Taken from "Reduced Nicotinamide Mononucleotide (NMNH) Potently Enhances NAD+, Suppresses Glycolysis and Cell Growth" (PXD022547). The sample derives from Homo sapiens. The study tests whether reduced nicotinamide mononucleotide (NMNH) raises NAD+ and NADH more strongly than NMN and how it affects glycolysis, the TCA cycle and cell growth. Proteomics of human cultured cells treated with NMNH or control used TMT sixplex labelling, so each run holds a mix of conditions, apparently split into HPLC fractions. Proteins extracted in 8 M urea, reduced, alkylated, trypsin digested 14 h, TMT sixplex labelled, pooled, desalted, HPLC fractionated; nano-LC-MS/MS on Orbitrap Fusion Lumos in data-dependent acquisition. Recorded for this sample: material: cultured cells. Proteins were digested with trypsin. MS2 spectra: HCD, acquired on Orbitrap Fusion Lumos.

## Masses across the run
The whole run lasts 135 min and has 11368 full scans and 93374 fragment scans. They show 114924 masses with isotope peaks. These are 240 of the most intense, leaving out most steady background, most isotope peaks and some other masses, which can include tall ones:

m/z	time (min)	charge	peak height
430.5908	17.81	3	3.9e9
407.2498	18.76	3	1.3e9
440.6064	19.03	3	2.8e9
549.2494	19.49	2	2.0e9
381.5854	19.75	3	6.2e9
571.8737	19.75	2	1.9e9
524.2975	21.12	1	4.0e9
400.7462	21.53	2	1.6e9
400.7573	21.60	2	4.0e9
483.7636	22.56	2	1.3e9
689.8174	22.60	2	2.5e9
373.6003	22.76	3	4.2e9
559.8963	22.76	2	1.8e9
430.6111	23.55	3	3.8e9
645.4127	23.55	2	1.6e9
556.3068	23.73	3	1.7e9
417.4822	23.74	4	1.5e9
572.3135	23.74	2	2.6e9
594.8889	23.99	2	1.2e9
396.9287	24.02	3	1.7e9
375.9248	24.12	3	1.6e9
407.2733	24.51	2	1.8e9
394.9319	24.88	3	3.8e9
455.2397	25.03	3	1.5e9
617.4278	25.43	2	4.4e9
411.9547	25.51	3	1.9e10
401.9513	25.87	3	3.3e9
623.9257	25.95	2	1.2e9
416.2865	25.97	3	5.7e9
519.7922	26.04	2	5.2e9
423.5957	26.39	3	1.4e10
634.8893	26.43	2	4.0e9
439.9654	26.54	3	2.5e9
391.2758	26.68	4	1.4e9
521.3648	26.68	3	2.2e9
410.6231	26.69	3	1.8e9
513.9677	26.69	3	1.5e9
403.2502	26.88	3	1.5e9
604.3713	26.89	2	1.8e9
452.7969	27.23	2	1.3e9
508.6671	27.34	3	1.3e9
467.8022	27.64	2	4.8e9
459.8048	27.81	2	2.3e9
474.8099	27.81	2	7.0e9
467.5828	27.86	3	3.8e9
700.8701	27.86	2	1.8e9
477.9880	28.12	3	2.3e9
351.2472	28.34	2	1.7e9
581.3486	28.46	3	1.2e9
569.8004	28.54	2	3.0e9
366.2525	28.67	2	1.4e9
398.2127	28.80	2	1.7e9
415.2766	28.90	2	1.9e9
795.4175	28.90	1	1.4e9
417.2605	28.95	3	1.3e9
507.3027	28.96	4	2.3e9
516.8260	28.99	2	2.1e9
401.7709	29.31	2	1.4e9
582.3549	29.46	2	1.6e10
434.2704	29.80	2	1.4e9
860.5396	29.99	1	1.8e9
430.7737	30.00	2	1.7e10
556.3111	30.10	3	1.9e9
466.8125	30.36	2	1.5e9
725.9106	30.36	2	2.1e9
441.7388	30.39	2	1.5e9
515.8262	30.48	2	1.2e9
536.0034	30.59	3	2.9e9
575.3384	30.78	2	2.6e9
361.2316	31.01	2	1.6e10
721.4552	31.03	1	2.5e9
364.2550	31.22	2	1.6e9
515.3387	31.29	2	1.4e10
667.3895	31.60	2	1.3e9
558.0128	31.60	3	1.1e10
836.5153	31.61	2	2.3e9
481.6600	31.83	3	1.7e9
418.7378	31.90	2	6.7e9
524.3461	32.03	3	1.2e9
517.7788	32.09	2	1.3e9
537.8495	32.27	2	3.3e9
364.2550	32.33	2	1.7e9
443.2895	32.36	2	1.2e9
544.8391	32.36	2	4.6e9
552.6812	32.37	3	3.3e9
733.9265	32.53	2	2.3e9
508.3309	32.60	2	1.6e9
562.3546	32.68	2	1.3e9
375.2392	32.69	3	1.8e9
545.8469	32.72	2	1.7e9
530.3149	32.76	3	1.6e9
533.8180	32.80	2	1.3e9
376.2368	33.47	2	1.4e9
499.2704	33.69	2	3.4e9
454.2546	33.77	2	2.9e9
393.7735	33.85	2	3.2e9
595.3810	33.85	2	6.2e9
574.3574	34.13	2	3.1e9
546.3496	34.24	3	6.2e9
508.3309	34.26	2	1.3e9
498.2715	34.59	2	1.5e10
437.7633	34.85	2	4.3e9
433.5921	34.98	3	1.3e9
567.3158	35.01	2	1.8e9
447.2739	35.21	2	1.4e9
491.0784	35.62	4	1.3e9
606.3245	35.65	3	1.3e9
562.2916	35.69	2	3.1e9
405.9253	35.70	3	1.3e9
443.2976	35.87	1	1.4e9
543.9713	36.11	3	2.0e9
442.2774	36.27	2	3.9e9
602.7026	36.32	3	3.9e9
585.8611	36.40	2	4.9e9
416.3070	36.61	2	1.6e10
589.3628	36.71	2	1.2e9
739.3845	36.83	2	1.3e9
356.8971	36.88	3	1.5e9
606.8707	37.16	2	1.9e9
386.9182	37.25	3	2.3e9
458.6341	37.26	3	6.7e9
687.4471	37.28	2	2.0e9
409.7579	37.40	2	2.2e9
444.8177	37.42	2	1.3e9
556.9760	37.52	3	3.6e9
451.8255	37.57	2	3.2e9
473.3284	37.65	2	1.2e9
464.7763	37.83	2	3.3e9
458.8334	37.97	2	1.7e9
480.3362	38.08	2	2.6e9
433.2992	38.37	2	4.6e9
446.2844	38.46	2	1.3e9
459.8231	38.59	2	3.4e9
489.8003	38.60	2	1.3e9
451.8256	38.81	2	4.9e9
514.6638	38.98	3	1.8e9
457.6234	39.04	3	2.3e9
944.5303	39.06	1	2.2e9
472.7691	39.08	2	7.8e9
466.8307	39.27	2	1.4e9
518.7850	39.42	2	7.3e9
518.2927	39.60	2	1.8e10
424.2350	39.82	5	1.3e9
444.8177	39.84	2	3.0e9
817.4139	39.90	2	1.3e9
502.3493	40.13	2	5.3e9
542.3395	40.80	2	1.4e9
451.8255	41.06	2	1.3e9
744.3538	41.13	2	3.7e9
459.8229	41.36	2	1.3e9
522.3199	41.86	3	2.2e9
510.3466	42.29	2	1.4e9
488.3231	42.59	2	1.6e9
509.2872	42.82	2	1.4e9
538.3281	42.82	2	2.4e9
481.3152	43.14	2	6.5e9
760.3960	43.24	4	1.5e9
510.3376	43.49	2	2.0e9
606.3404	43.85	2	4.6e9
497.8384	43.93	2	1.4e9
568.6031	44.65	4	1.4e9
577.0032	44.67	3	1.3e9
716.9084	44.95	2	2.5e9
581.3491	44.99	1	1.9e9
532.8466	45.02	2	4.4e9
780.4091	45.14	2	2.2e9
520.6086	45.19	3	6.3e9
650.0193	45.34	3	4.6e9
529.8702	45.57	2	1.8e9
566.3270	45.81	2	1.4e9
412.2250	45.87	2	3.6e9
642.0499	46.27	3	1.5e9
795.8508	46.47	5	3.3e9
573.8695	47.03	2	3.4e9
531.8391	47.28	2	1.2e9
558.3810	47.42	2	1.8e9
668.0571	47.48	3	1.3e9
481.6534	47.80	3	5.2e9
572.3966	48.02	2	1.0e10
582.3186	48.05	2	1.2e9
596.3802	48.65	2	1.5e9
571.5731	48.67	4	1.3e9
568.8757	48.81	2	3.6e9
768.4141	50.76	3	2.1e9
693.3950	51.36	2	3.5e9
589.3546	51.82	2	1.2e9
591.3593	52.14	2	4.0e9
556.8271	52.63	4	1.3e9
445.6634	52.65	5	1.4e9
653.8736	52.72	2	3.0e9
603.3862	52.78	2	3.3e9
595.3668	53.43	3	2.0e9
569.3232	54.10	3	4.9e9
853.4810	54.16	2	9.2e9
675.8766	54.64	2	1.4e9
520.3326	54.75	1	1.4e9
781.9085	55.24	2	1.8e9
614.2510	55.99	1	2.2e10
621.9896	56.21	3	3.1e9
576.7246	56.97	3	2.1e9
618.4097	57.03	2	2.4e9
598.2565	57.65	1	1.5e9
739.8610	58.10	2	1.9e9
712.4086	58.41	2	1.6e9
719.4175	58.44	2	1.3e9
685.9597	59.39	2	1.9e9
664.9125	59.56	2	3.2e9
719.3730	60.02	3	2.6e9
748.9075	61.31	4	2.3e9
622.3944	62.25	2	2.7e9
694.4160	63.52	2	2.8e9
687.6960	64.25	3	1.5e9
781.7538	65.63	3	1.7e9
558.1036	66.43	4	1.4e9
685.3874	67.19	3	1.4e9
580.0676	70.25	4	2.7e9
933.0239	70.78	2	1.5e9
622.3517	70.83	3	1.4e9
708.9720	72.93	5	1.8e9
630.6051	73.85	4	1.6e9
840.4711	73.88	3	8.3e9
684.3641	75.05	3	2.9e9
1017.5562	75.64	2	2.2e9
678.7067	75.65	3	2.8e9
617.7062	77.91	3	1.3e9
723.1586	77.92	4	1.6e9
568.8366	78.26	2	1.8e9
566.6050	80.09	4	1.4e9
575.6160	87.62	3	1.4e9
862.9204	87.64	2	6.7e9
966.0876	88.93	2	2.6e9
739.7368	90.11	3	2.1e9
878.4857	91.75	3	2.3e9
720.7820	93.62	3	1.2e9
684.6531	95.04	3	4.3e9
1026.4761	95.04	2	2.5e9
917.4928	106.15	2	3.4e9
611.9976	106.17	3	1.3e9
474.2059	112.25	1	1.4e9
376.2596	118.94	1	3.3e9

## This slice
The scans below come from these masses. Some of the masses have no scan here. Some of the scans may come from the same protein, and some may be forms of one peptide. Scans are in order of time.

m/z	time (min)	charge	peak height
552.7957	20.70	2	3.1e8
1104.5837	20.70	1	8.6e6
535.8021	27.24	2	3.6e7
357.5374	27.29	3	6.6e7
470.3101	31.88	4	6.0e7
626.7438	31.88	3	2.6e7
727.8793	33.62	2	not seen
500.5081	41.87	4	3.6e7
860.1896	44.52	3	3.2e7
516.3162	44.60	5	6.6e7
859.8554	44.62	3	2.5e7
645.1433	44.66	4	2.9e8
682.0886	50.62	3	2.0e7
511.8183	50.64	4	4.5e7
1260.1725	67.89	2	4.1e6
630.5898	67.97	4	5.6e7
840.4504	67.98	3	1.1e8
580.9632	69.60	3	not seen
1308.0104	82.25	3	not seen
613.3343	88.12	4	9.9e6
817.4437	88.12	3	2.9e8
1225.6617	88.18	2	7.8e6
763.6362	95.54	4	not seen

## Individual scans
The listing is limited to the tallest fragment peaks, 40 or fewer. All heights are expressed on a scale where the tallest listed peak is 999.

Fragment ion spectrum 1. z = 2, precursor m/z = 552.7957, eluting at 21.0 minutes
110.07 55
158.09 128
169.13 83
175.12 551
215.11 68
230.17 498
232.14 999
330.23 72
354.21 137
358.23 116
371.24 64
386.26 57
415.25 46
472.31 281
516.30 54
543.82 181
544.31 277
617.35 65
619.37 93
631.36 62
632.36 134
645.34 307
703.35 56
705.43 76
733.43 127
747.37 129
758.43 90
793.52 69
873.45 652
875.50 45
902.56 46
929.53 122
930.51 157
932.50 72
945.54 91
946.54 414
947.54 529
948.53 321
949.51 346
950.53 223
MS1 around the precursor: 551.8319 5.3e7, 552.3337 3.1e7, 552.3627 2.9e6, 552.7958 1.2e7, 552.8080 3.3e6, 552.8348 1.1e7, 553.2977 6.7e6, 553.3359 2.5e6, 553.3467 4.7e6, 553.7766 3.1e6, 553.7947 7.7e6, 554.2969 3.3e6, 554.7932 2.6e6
Hits:
1. (+229.16)-QGTEIDGR, 99%
What each peak is:
175.12,y(1)
232.14,y(2)
747.37,y(7)
358.23,b(1)
415.25,b(2)
516.30,b(3)
645.34,b(4)
758.43,b(5)
873.45,b(6)
158.09,y(1)-NH3
215.11,y(2)-NH3
330.23,a(1)
230.17,intact tag

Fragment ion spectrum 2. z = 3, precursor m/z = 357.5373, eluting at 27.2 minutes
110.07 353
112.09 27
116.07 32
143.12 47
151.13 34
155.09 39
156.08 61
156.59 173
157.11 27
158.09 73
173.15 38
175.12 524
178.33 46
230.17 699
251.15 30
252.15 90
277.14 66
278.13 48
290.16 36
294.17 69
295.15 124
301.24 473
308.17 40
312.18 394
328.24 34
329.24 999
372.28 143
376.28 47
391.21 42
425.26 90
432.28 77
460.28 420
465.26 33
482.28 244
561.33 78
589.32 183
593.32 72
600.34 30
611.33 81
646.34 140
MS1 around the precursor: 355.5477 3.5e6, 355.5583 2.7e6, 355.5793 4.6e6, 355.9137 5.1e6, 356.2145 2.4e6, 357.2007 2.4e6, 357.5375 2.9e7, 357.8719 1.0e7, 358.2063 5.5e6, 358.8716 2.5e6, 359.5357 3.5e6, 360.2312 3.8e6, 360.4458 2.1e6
Hits:
1. (+229.16)-VMEGLHR, 99%
What each peak is:
175.12,y(1)
312.18,y(2)
156.59,y(2)^2
425.26,y(3)
482.28,y(4)
611.33,y(5)
329.24,b(1)
460.28,b(2)
589.32,b(3)
646.34,b(4)
157.11,y(1)-H2O
158.09,y(1)-NH3
294.17,y(2)-H2O
295.15,y(2)-NH3
465.26,y(4)-NH3
593.32,y(5)-H2O
301.24,a(1)
432.28,a(2)
561.33,a(3)
251.15,int LH
308.17,int GLH
110.07,imm. H
112.09,imm. R-NH3
230.17,intact tag

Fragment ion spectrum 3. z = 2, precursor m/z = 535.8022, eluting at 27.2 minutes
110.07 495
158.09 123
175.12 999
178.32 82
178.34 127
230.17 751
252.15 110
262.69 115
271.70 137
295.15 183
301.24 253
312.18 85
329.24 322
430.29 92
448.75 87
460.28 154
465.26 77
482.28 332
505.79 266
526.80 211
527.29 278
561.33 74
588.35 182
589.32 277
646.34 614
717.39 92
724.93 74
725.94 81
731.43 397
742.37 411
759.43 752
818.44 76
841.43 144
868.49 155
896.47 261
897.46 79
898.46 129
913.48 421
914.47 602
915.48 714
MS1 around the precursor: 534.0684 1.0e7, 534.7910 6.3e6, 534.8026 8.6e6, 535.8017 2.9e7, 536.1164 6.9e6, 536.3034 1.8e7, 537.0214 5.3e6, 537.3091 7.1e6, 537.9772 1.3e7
Same neutral mass as scan 2, in a different charge state and at about the same time. Recurring here: scan 2's b(1), b(2), b(3), b(4), y(1), y(2) and y(4).
Hits:
1. (+229.16)-VMEGLHR, 99%
What each peak is:
175.12,y(1)
312.18,y(2)
482.28,y(4)
742.37,y(6)
329.24,b(1)
460.28,b(2)
589.32,b(3)
646.34,b(4)
759.43,b(5)
448.75,b(6)^2
158.09,y(1)-NH3
295.15,y(2)-NH3
465.26,y(4)-NH3
301.24,a(1)
561.33,a(3)
731.43,a(5)
526.80,precursor-H2O^2
527.29,precursor-NH3^2
110.07,imm. H
230.17,intact tag

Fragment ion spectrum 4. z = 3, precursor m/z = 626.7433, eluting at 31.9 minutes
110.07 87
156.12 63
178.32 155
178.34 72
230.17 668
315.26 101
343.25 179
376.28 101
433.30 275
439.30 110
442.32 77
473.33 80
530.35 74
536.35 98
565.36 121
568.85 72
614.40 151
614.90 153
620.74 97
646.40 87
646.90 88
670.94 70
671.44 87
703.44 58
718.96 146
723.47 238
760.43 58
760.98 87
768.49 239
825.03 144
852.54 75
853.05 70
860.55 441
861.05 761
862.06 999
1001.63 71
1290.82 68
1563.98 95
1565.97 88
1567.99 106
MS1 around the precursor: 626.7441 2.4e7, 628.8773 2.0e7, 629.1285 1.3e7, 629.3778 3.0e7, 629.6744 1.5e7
Hits:
1. (+229.16)-LVSK(+229.16)DGK(+229.16)SK(+229.16), 95%
What each peak is:
376.28,y(1)
439.30,y(4)^2
718.96,y(7)^2
768.49,y(8)^2
343.25,b(1)
442.32,b(2)
1001.63,b(5)
315.26,a(1)
620.74,precursor-H2O^3
230.17,intact tag

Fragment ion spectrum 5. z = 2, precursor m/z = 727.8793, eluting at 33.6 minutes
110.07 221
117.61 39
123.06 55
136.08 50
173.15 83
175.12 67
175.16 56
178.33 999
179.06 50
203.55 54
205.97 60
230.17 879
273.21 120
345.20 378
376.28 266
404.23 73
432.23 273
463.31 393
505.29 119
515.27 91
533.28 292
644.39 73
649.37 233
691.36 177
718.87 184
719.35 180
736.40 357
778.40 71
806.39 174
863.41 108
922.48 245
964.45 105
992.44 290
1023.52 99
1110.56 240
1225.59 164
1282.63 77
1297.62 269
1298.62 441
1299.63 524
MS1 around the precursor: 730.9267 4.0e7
Hits:
1. (+229.16)-N(+0.98)STWSGESK(+229.16), 99%
What each peak is:
376.28,y(1)
463.31,y(2)
649.37,y(4)
736.40,y(5)
922.48,y(6)
1023.52,y(7)
1110.56,y(8)
345.20,b(1)
432.23,b(2)
533.28,b(3)
719.35,b(4)
806.39,b(5)
863.41,b(6)
992.44,b(7)
515.27,b(3)-H2O
404.23,a(2)
505.29,a(3)
691.36,a(4)
964.45,a(7)
718.87,precursor-H2O^2
230.17,intact tag

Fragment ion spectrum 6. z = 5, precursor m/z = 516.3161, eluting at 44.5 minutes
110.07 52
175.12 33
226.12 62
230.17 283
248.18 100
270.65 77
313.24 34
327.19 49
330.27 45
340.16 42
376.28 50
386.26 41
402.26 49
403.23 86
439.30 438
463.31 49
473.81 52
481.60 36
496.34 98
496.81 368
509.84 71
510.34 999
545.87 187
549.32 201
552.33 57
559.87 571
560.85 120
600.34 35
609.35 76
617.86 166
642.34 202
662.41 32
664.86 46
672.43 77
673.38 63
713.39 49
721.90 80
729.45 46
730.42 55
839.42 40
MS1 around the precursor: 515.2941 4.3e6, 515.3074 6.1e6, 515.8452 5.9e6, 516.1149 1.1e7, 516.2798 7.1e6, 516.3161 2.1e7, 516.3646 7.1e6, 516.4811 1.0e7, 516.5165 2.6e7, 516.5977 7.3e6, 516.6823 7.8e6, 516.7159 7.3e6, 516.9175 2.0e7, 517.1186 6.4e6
Hits:
1. (+229.16)-ATFIK(+229.16)VPQNQN(+0.98)GK(+229.16)SK(+229.16), 98%
What each peak is:
376.28,y(1)
463.31,y(2)
439.30,y(4)^2
496.81,y(5)^2
560.85,y(6)^2
617.86,y(7)^2
730.42,y(9)^2
402.26,b(2)
549.32,b(3)
662.41,b(4)
510.34,b(5)^2
559.87,b(6)^2
672.43,b(8)^2
729.45,b(9)^2
552.33,y(6)-NH3^2
609.35,y(7)-NH3^2
673.38,y(8)-NH3^2
721.90,y(9)-NH3^2
226.12,int PQ
340.16,int PQN
230.17,intact tag

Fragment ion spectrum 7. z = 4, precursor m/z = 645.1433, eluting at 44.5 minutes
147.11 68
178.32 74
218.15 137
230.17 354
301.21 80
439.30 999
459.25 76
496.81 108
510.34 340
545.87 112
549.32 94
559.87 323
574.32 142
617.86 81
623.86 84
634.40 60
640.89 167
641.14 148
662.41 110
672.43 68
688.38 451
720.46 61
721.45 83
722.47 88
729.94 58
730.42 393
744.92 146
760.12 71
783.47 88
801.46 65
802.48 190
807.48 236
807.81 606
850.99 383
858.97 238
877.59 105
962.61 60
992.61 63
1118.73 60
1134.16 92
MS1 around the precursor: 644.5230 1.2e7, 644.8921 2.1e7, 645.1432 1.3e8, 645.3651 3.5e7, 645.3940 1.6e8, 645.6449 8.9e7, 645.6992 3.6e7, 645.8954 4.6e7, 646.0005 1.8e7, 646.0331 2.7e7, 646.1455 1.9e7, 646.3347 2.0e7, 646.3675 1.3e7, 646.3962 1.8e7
Same neutral mass as scan 6, in a different charge state and at about the same time. Recurring here: scan 6's b(4), b(5)^2, b(6)^2, b(8)^2, y(4)^2, y(5)^2, y(7)^2 and y(9)^2.
Hits:
1. (+229.16)-ATFIK(+229.16)VPQNQN(+0.98)GK(+229.16)SK(+229.16), 98%
What each peak is:
877.59,y(4)
439.30,y(4)^2
992.61,y(5)
496.81,y(5)^2
617.86,y(7)^2
730.42,y(9)^2
301.21,b(1)
549.32,b(3)
662.41,b(4)
510.34,b(5)^2
1118.73,b(6)
559.87,b(6)^2
672.43,b(8)^2
850.99,b(11)^2
640.89,precursor-NH3^4
230.17,intact tag
641.14,precursor-NH3^4 13C

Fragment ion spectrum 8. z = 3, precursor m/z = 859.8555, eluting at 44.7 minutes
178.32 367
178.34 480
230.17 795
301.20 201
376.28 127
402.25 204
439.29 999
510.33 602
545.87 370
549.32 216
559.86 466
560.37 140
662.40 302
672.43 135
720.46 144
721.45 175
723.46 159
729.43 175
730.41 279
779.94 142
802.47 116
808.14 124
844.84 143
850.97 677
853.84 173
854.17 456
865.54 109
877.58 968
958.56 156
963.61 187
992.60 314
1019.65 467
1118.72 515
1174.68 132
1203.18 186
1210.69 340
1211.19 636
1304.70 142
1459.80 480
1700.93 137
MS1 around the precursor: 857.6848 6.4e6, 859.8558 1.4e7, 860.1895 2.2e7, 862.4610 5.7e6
Same neutral mass as scan 6, at another charge and at about the same time. Recurring here: scan 6's b(4), b(5)^2, b(6)^2, b(8)^2, b(9)^2, y(1), y(4)^2 and y(9)^2.
Hits:
1. (+229.16)-ATFIK(+229.16)VPQNQN(+0.98)GK(+229.16)SK(+229.16), 99%
What each peak is:
376.28,y(1)
877.58,y(4)
439.29,y(4)^2
992.60,y(5)
1459.80,y(9)
730.41,y(9)^2
779.94,y(10)^2
958.56,y(11)^2
301.20,b(1)
402.25,b(2)
549.32,b(3)
662.40,b(4)
1019.65,b(5)
510.33,b(5)^2
1118.72,b(6)
559.86,b(6)^2
672.43,b(8)^2
729.43,b(9)^2
1700.93,b(11)
850.97,b(11)^2
853.84,precursor-H2O^3
854.17,precursor-NH3^3
230.17,intact tag

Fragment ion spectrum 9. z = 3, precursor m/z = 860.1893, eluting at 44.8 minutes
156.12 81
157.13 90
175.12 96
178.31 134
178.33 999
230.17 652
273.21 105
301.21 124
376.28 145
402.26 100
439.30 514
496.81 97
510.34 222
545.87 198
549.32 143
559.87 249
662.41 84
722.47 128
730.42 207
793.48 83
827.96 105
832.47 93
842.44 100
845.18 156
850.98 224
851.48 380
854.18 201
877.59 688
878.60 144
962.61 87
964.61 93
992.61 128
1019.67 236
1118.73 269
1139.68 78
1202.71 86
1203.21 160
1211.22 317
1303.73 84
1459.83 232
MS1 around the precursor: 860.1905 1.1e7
Hits:
1. (+229.16)-ATFIK(+229.16)VPQNQN(+0.98)GK(+229.16)SK(+229.16) selected as M+1, 90%
What each peak is:
376.28,y(1)
877.59,y(4)
439.30,y(4)^2
992.61,y(5)
496.81,y(5)^2
1459.83,y(9)
730.42,y(9)^2
301.21,b(1)
402.26,b(2)
549.32,b(3)
662.41,b(4)
1019.67,b(5)
510.34,b(5)^2
1118.73,b(6)
559.87,b(6)^2
793.48,b(10)^2
850.98,b(11)^2
273.21,a(1)
854.18,precursor-NH3^3
230.17,intact tag
851.48,b(11)^2 13C

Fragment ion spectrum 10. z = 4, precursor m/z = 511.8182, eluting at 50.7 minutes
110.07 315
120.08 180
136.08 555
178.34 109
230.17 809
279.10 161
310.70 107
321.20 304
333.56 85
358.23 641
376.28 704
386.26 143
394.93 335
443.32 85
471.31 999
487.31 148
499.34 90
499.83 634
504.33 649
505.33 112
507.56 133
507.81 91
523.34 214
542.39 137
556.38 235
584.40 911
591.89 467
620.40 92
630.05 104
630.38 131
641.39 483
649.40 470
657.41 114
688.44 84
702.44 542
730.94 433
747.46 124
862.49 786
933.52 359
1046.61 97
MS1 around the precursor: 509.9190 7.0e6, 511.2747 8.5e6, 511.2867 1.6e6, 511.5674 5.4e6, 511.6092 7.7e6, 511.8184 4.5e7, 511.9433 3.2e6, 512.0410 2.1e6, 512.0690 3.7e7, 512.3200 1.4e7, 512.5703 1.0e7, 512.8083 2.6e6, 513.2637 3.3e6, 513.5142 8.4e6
Hits:
1. (+229.16)-QLLYDAIK(+229.16)HQK(+229.16), 99%
What each peak is:
376.28,y(1)
504.33,y(2)
641.39,y(3)
321.20,y(3)^2
499.83,y(4)^2
333.56,y(4)^3
556.38,y(5)^2
591.89,y(6)^2
394.93,y(6)^3
649.40,y(7)^2
730.94,y(8)^2
358.23,b(1)
471.31,b(2)
584.40,b(3)
747.46,b(4)
862.49,b(5)
933.52,b(6)
1046.61,b(7)
702.44,b(8)^2
487.31,y(2)-NH3
443.32,a(2)
507.56,precursor-NH3^4
279.10,int YD
542.39,int AIK(+229.16)
657.41,int DAIK(+229.16)
110.07,imm. H
136.08,imm. Y
230.17,intact tag
507.81,precursor-NH3^4 13C

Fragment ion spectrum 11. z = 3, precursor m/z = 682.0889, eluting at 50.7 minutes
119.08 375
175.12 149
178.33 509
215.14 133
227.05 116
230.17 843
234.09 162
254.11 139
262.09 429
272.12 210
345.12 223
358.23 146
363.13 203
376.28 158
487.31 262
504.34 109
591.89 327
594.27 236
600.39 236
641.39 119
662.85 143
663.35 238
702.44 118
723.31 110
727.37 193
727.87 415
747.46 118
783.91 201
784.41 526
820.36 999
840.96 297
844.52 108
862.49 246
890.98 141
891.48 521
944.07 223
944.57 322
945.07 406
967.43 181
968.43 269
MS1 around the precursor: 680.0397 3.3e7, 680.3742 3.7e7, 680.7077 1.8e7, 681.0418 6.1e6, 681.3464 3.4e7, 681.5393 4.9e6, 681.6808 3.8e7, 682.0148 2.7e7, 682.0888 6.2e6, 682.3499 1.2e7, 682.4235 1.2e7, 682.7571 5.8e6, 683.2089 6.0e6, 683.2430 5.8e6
The same neutral mass as scan 10, at another charge and at about the same time. Recurring here: scan 10's b(1), b(4), b(5), b(8)^2, y(1), y(2), y(3) and y(6)^2.
Hits:
1. (+229.16)-QLLYDAIK(+229.16)HQK(+229.16), 90%
What each peak is:
376.28,y(1)
504.34,y(2)
641.39,y(3)
591.89,y(6)^2
358.23,b(1)
747.46,b(4)
862.49,b(5)
702.44,b(8)^2
487.31,y(2)-NH3
230.17,intact tag

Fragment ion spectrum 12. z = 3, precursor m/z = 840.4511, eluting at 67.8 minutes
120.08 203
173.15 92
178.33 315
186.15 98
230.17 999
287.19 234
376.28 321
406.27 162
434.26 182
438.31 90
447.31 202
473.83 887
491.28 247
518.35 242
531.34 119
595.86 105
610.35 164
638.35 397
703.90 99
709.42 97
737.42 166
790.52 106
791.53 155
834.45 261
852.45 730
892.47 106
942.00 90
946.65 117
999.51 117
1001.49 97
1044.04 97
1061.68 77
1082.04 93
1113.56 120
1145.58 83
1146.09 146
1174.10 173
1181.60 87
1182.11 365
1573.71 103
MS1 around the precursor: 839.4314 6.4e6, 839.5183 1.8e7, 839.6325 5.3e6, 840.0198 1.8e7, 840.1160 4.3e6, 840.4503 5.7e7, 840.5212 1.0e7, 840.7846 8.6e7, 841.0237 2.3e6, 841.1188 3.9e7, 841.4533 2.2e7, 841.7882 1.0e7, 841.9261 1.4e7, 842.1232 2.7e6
Hits:
1. (+229.16)-GFGFVDFNSEEDAK(+229.16)AAK(+229.16), 99%
What each peak is:
376.28,y(1)
447.31,y(2)
518.35,y(3)
438.31,y(4)^2
946.65,y(5)
473.83,y(5)^2
1061.68,y(6)
531.34,y(6)^2
595.86,y(7)^2
703.90,y(9)^2
834.45,y(11)^2
287.19,b(1)
434.26,b(2)
491.28,b(3)
638.35,b(4)
737.42,b(5)
852.45,b(6)
999.51,b(7)
1113.56,b(8)
1573.71,b(12)
1001.49,b(14)^2
406.27,a(2)
610.35,a(4)
709.42,a(5)
120.08,imm. F
230.17,intact tag

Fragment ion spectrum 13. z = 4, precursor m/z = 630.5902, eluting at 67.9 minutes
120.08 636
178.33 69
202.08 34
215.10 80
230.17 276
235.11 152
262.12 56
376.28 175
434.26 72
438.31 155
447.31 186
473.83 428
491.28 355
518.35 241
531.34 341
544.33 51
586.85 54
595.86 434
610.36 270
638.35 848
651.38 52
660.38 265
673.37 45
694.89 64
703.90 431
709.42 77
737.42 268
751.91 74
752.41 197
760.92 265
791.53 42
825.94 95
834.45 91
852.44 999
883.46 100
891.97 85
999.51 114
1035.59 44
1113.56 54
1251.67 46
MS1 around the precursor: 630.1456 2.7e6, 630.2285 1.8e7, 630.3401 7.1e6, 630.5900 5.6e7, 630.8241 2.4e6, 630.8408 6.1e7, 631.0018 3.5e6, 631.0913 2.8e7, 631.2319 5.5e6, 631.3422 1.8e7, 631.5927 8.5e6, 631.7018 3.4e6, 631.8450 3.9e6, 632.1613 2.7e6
The same neutral mass as scan 12, in a different charge state and at about the same time. Shared peaks include scan 12's y(2), y(3), y(4)^2, y(5)^2, y(6)^2, y(7)^2, y(9)^2 and y(11)^2.
Hits:
1. (+229.16)-GFGFVDFNSEEDAK(+229.16)AAK(+229.16), 99%
What each peak is:
376.28,y(1)
447.31,y(2)
518.35,y(3)
438.31,y(4)^2
473.83,y(5)^2
531.34,y(6)^2
595.86,y(7)^2
660.38,y(8)^2
703.90,y(9)^2
760.92,y(10)^2
834.45,y(11)^2
891.97,y(12)^2
434.26,b(2)
491.28,b(3)
638.35,b(4)
737.42,b(5)
852.44,b(6)
999.51,b(7)
1113.56,b(8)
586.85,y(7)-H2O^2
651.38,y(8)-H2O^2
694.89,y(9)-H2O^2
751.91,y(10)-H2O^2
752.41,y(10)-NH3^2
825.94,y(11)-NH3^2
883.46,y(12)-NH3^2
610.36,a(4)
709.42,a(5)
202.08,int NS
215.10,int VD
262.12,int FN
544.33,int DAK(+229.16)
673.37,int EDAK(+229.16)
120.08,imm. F
230.17,intact tag

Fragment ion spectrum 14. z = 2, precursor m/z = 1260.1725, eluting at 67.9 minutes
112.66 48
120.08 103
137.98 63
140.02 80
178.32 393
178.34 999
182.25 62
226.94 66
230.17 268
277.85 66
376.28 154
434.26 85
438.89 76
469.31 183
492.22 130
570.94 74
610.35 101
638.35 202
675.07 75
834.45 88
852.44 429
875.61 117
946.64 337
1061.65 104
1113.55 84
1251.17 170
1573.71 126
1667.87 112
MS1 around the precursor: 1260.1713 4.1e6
The same neutral mass as scan 12, in a different charge state and at about the same time. Shared peaks include that scan's b(4), b(6), b(8), b(12), y(1), y(5), y(6) and y(11)^2.
Hits:
1. (+229.16)-GFGFVDFNSEEDAK(+229.16)AAK(+229.16), 99%
What each peak is:
376.28,y(1)
875.61,y(4)
946.64,y(5)
1061.65,y(6)
1667.87,y(11)
834.45,y(11)^2
434.26,b(2)
638.35,b(4)
852.44,b(6)
1113.55,b(8)
1573.71,b(12)
610.35,a(4)
1251.17,precursor-H2O^2
120.08,imm. F
230.17,intact tag

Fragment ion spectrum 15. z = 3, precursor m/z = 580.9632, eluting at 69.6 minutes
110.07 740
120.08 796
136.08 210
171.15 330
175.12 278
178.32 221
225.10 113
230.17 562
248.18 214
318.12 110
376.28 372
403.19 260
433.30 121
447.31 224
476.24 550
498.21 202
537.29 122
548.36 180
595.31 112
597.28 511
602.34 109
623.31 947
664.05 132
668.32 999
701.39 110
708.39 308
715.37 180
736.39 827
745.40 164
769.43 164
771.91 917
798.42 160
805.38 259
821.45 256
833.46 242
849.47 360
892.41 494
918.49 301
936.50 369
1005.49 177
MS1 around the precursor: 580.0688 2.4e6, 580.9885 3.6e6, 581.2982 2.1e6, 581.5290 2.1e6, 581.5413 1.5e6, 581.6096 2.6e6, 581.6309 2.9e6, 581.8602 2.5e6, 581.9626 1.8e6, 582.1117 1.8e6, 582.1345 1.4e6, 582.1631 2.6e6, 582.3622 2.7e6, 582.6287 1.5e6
Hits:
1. (+229.16)-MDFILSHAVYC(+57.02)R, 99%
What each peak is:
175.12,y(1)
498.21,y(3)
597.28,y(4)
668.32,y(5)
805.38,y(6)
403.19,y(6)^2
892.41,y(7)
1005.49,y(8)
476.24,b(2)
623.31,b(3)
736.39,b(4)
849.47,b(5)
936.50,b(6)
537.29,b(7)^2
318.12,y(2)-NH3
918.49,b(6)-H2O
595.31,a(3)
708.39,a(4)
225.10,int SH
110.07,imm. H
120.08,imm. F
136.08,imm. Y
230.17,intact tag

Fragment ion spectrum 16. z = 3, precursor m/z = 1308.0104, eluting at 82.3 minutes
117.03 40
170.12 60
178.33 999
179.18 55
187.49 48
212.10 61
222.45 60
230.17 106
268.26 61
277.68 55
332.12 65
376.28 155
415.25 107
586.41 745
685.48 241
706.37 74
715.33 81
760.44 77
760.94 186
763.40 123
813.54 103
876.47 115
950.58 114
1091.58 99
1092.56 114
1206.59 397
Hits:
1. (+229.16)-GQYQGLSQDPNSLSNLDQDLPNNMIHQVPIK(+229.16), 90%
What each peak is:
376.28,y(1)
586.41,y(3)
685.48,y(4)
813.54,y(5)
950.58,y(6)
760.44,y(11)^2
415.25,b(2)
706.37,b(4)
763.40,b(5)
876.47,b(6)
1091.58,b(8)
1206.59,b(9)
212.10,int PN
230.17,intact tag

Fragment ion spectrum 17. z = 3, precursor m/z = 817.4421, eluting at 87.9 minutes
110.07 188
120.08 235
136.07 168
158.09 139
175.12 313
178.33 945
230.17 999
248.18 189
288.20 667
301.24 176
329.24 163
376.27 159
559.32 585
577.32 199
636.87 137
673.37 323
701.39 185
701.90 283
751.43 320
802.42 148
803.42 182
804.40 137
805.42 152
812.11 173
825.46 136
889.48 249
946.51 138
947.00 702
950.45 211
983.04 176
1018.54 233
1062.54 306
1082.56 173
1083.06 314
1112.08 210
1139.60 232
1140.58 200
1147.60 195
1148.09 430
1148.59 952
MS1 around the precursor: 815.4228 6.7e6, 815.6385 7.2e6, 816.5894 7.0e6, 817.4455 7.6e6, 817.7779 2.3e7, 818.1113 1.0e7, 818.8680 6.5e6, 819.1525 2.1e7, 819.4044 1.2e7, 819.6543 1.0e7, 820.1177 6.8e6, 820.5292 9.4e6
Hits:
1. (+229.16)-VTQDELK(+229.16)EVFEDAAEIR, 99%
What each peak is:
175.12,y(1)
288.20,y(2)
559.32,y(5)
950.45,y(8)
889.48,y(13)^2
947.00,y(14)^2
329.24,b(1)
673.37,b(4)
802.42,b(5)
636.87,b(7)^2
701.39,b(8)^2
946.51,b(12)^2
158.09,y(1)-NH3
301.24,a(1)
120.08,imm. F
230.17,intact tag
701.90,b(8)^2 13C

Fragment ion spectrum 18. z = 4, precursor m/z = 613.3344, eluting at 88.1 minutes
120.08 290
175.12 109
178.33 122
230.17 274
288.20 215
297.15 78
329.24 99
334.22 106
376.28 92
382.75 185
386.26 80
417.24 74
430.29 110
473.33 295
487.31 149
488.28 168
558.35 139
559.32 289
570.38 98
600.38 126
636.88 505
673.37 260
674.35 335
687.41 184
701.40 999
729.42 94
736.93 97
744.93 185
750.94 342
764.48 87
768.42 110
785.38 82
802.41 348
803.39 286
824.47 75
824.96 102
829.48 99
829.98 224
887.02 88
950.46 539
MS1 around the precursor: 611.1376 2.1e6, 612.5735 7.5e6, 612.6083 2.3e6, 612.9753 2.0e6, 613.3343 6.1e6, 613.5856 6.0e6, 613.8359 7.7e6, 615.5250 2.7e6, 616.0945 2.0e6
Same neutral mass as scan 17, at another charge and at about the same time. Recurring here: scan 17's b(4), b(5), b(7)^2, b(8)^2, y(1), y(2), y(5) and y(8).
Hits:
1. (+229.16)-VTQDELK(+229.16)EVFEDAAEIR, 99%
What each peak is:
175.12,y(1)
288.20,y(2)
417.24,y(3)
488.28,y(4)
559.32,y(5)
674.35,y(6)
803.39,y(7)
950.46,y(8)
768.42,y(11)^2
824.96,y(12)^2
329.24,b(1)
430.29,b(2)
558.35,b(3)
673.37,b(4)
802.41,b(5)
636.88,b(7)^2
701.40,b(8)^2
750.94,b(9)^2
824.47,b(10)^2
785.38,b(5)-NH3
487.31,int K(+229.16)E
120.08,imm. F
230.17,intact tag

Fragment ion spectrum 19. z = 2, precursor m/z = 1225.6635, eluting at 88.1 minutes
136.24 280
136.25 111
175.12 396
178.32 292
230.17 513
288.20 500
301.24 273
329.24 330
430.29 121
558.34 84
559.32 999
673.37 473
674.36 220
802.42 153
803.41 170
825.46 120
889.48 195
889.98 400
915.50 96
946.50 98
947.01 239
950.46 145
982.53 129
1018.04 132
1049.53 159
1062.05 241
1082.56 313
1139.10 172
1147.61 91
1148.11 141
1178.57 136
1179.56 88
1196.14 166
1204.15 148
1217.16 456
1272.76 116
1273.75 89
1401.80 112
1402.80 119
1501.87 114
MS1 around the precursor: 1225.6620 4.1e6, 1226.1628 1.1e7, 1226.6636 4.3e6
Same neutral mass as scan 18, in a different charge state and at about the same time. Recurring here: that scan's b(3), b(4), b(5), y(1), y(2), y(5), y(6) and y(8).
Hits:
1. (+229.16)-VTQDELK(+229.16)EVFEDAAEIR, 99%
What each peak is:
175.12,y(1)
288.20,y(2)
559.32,y(5)
674.36,y(6)
950.46,y(8)
1049.53,y(9)
1178.57,y(10)
889.48,y(13)^2
947.01,y(14)^2
329.24,b(1)
430.29,b(2)
558.34,b(3)
673.37,b(4)
802.42,b(5)
915.50,b(6)
1272.76,b(7)
1401.80,b(8)
946.50,b(12)^2
301.24,a(1)
1217.16,precursor-NH3^2
230.17,intact tag
889.98,y(13)^2 13C
1402.80,b(8) 13C

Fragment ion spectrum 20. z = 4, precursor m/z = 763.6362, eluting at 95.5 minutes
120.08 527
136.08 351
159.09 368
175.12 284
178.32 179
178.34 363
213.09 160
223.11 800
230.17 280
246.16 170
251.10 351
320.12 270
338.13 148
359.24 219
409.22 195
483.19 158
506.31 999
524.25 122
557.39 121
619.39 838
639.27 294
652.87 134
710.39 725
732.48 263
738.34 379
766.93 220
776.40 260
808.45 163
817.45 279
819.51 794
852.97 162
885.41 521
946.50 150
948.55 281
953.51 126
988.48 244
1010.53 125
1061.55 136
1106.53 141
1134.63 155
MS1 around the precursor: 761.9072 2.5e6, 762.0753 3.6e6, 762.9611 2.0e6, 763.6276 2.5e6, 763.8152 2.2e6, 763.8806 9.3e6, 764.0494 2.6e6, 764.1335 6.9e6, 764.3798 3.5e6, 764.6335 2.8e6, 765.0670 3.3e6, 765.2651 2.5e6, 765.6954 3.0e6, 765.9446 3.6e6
Hits:
1. (+229.16)-ILTAERDYLDLTASNNFFVDDYAR, 99%
What each peak is:
175.12,y(1)
246.16,y(2)
409.22,y(3)
524.25,y(4)
639.27,y(5)
738.34,y(6)
885.41,y(7)
557.39,b(3)
652.87,b(9)^2
710.39,b(10)^2
766.93,b(11)^2
817.45,b(12)^2
852.97,b(13)^2
953.51,b(15)^2
1010.53,b(16)^2
808.45,b(12)-H2O^2
120.08,imm. F
136.08,imm. Y
230.17,intact tag

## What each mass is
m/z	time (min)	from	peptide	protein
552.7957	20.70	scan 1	(+229.16)-QGTEIDGR	NCL
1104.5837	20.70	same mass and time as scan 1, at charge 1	(+229.16)-QGTEIDGR	NCL
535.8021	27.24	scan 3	(+229.16)-VMEGLHR	UGGT1
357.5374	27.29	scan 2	(+229.16)-VMEGLHR	UGGT1
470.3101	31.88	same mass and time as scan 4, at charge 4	(+229.16)-LVSK(+229.16)DGK(+229.16)SK(+229.16)	NCL
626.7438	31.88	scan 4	(+229.16)-LVSK(+229.16)DGK(+229.16)SK(+229.16)	NCL
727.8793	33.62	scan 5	(+229.16)-N(+0.98)STWSGESK(+229.16)	NCL
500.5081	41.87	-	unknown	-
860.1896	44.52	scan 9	(+229.16)-ATFIK(+229.16)VPQNQN(+0.98)GK(+229.16)SK(+229.16) selected as M+1	NCL
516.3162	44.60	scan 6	(+229.16)-ATFIK(+229.16)VPQNQN(+0.98)GK(+229.16)SK(+229.16)	NCL
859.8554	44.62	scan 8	(+229.16)-ATFIK(+229.16)VPQNQN(+0.98)GK(+229.16)SK(+229.16)	NCL
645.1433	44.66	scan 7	(+229.16)-ATFIK(+229.16)VPQNQN(+0.98)GK(+229.16)SK(+229.16)	NCL
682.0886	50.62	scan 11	(+229.16)-QLLYDAIK(+229.16)HQK(+229.16)	UGGT1
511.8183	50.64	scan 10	(+229.16)-QLLYDAIK(+229.16)HQK(+229.16)	UGGT1
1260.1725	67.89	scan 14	(+229.16)-GFGFVDFNSEEDAK(+229.16)AAK(+229.16)	NCL
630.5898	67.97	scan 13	(+229.16)-GFGFVDFNSEEDAK(+229.16)AAK(+229.16)	NCL
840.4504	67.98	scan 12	(+229.16)-GFGFVDFNSEEDAK(+229.16)AAK(+229.16)	NCL
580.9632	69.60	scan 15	(+229.16)-MDFILSHAVYC(+57.02)R	UGGT1
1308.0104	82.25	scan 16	(+229.16)-GQYQGLSQDPNSLSNLDQDLPNNMIHQVPIK(+229.16)	UGGT1
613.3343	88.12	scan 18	(+229.16)-VTQDELK(+229.16)EVFEDAAEIR	NCL
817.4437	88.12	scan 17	(+229.16)-VTQDELK(+229.16)EVFEDAAEIR	NCL
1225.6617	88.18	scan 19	(+229.16)-VTQDELK(+229.16)EVFEDAAEIR	NCL
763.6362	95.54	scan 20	(+229.16)-ILTAERDYLDLTASNNFFVDDYAR	UGGT1

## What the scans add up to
- Scans 1, 4, 5, 6, 7, 8, 9, 12, 13, 14, 17, 18 and 19: 6 peptides of Nucleolin (NCL, P19338). These scans cover residues 404-429, 450-457, 478-486, 509-523 and 611-627 of its 710 residues.
- Scans 2, 3, 10, 11, 15, 16 and 20: 5 peptides of UDP-glucose:glycoprotein glucosyltransferase 1 (UGGT1, Q9NYU2). These scans cover residues 420-426, 699-722, 776-786, 870-881 and 1436-1466 of its 1555 residues.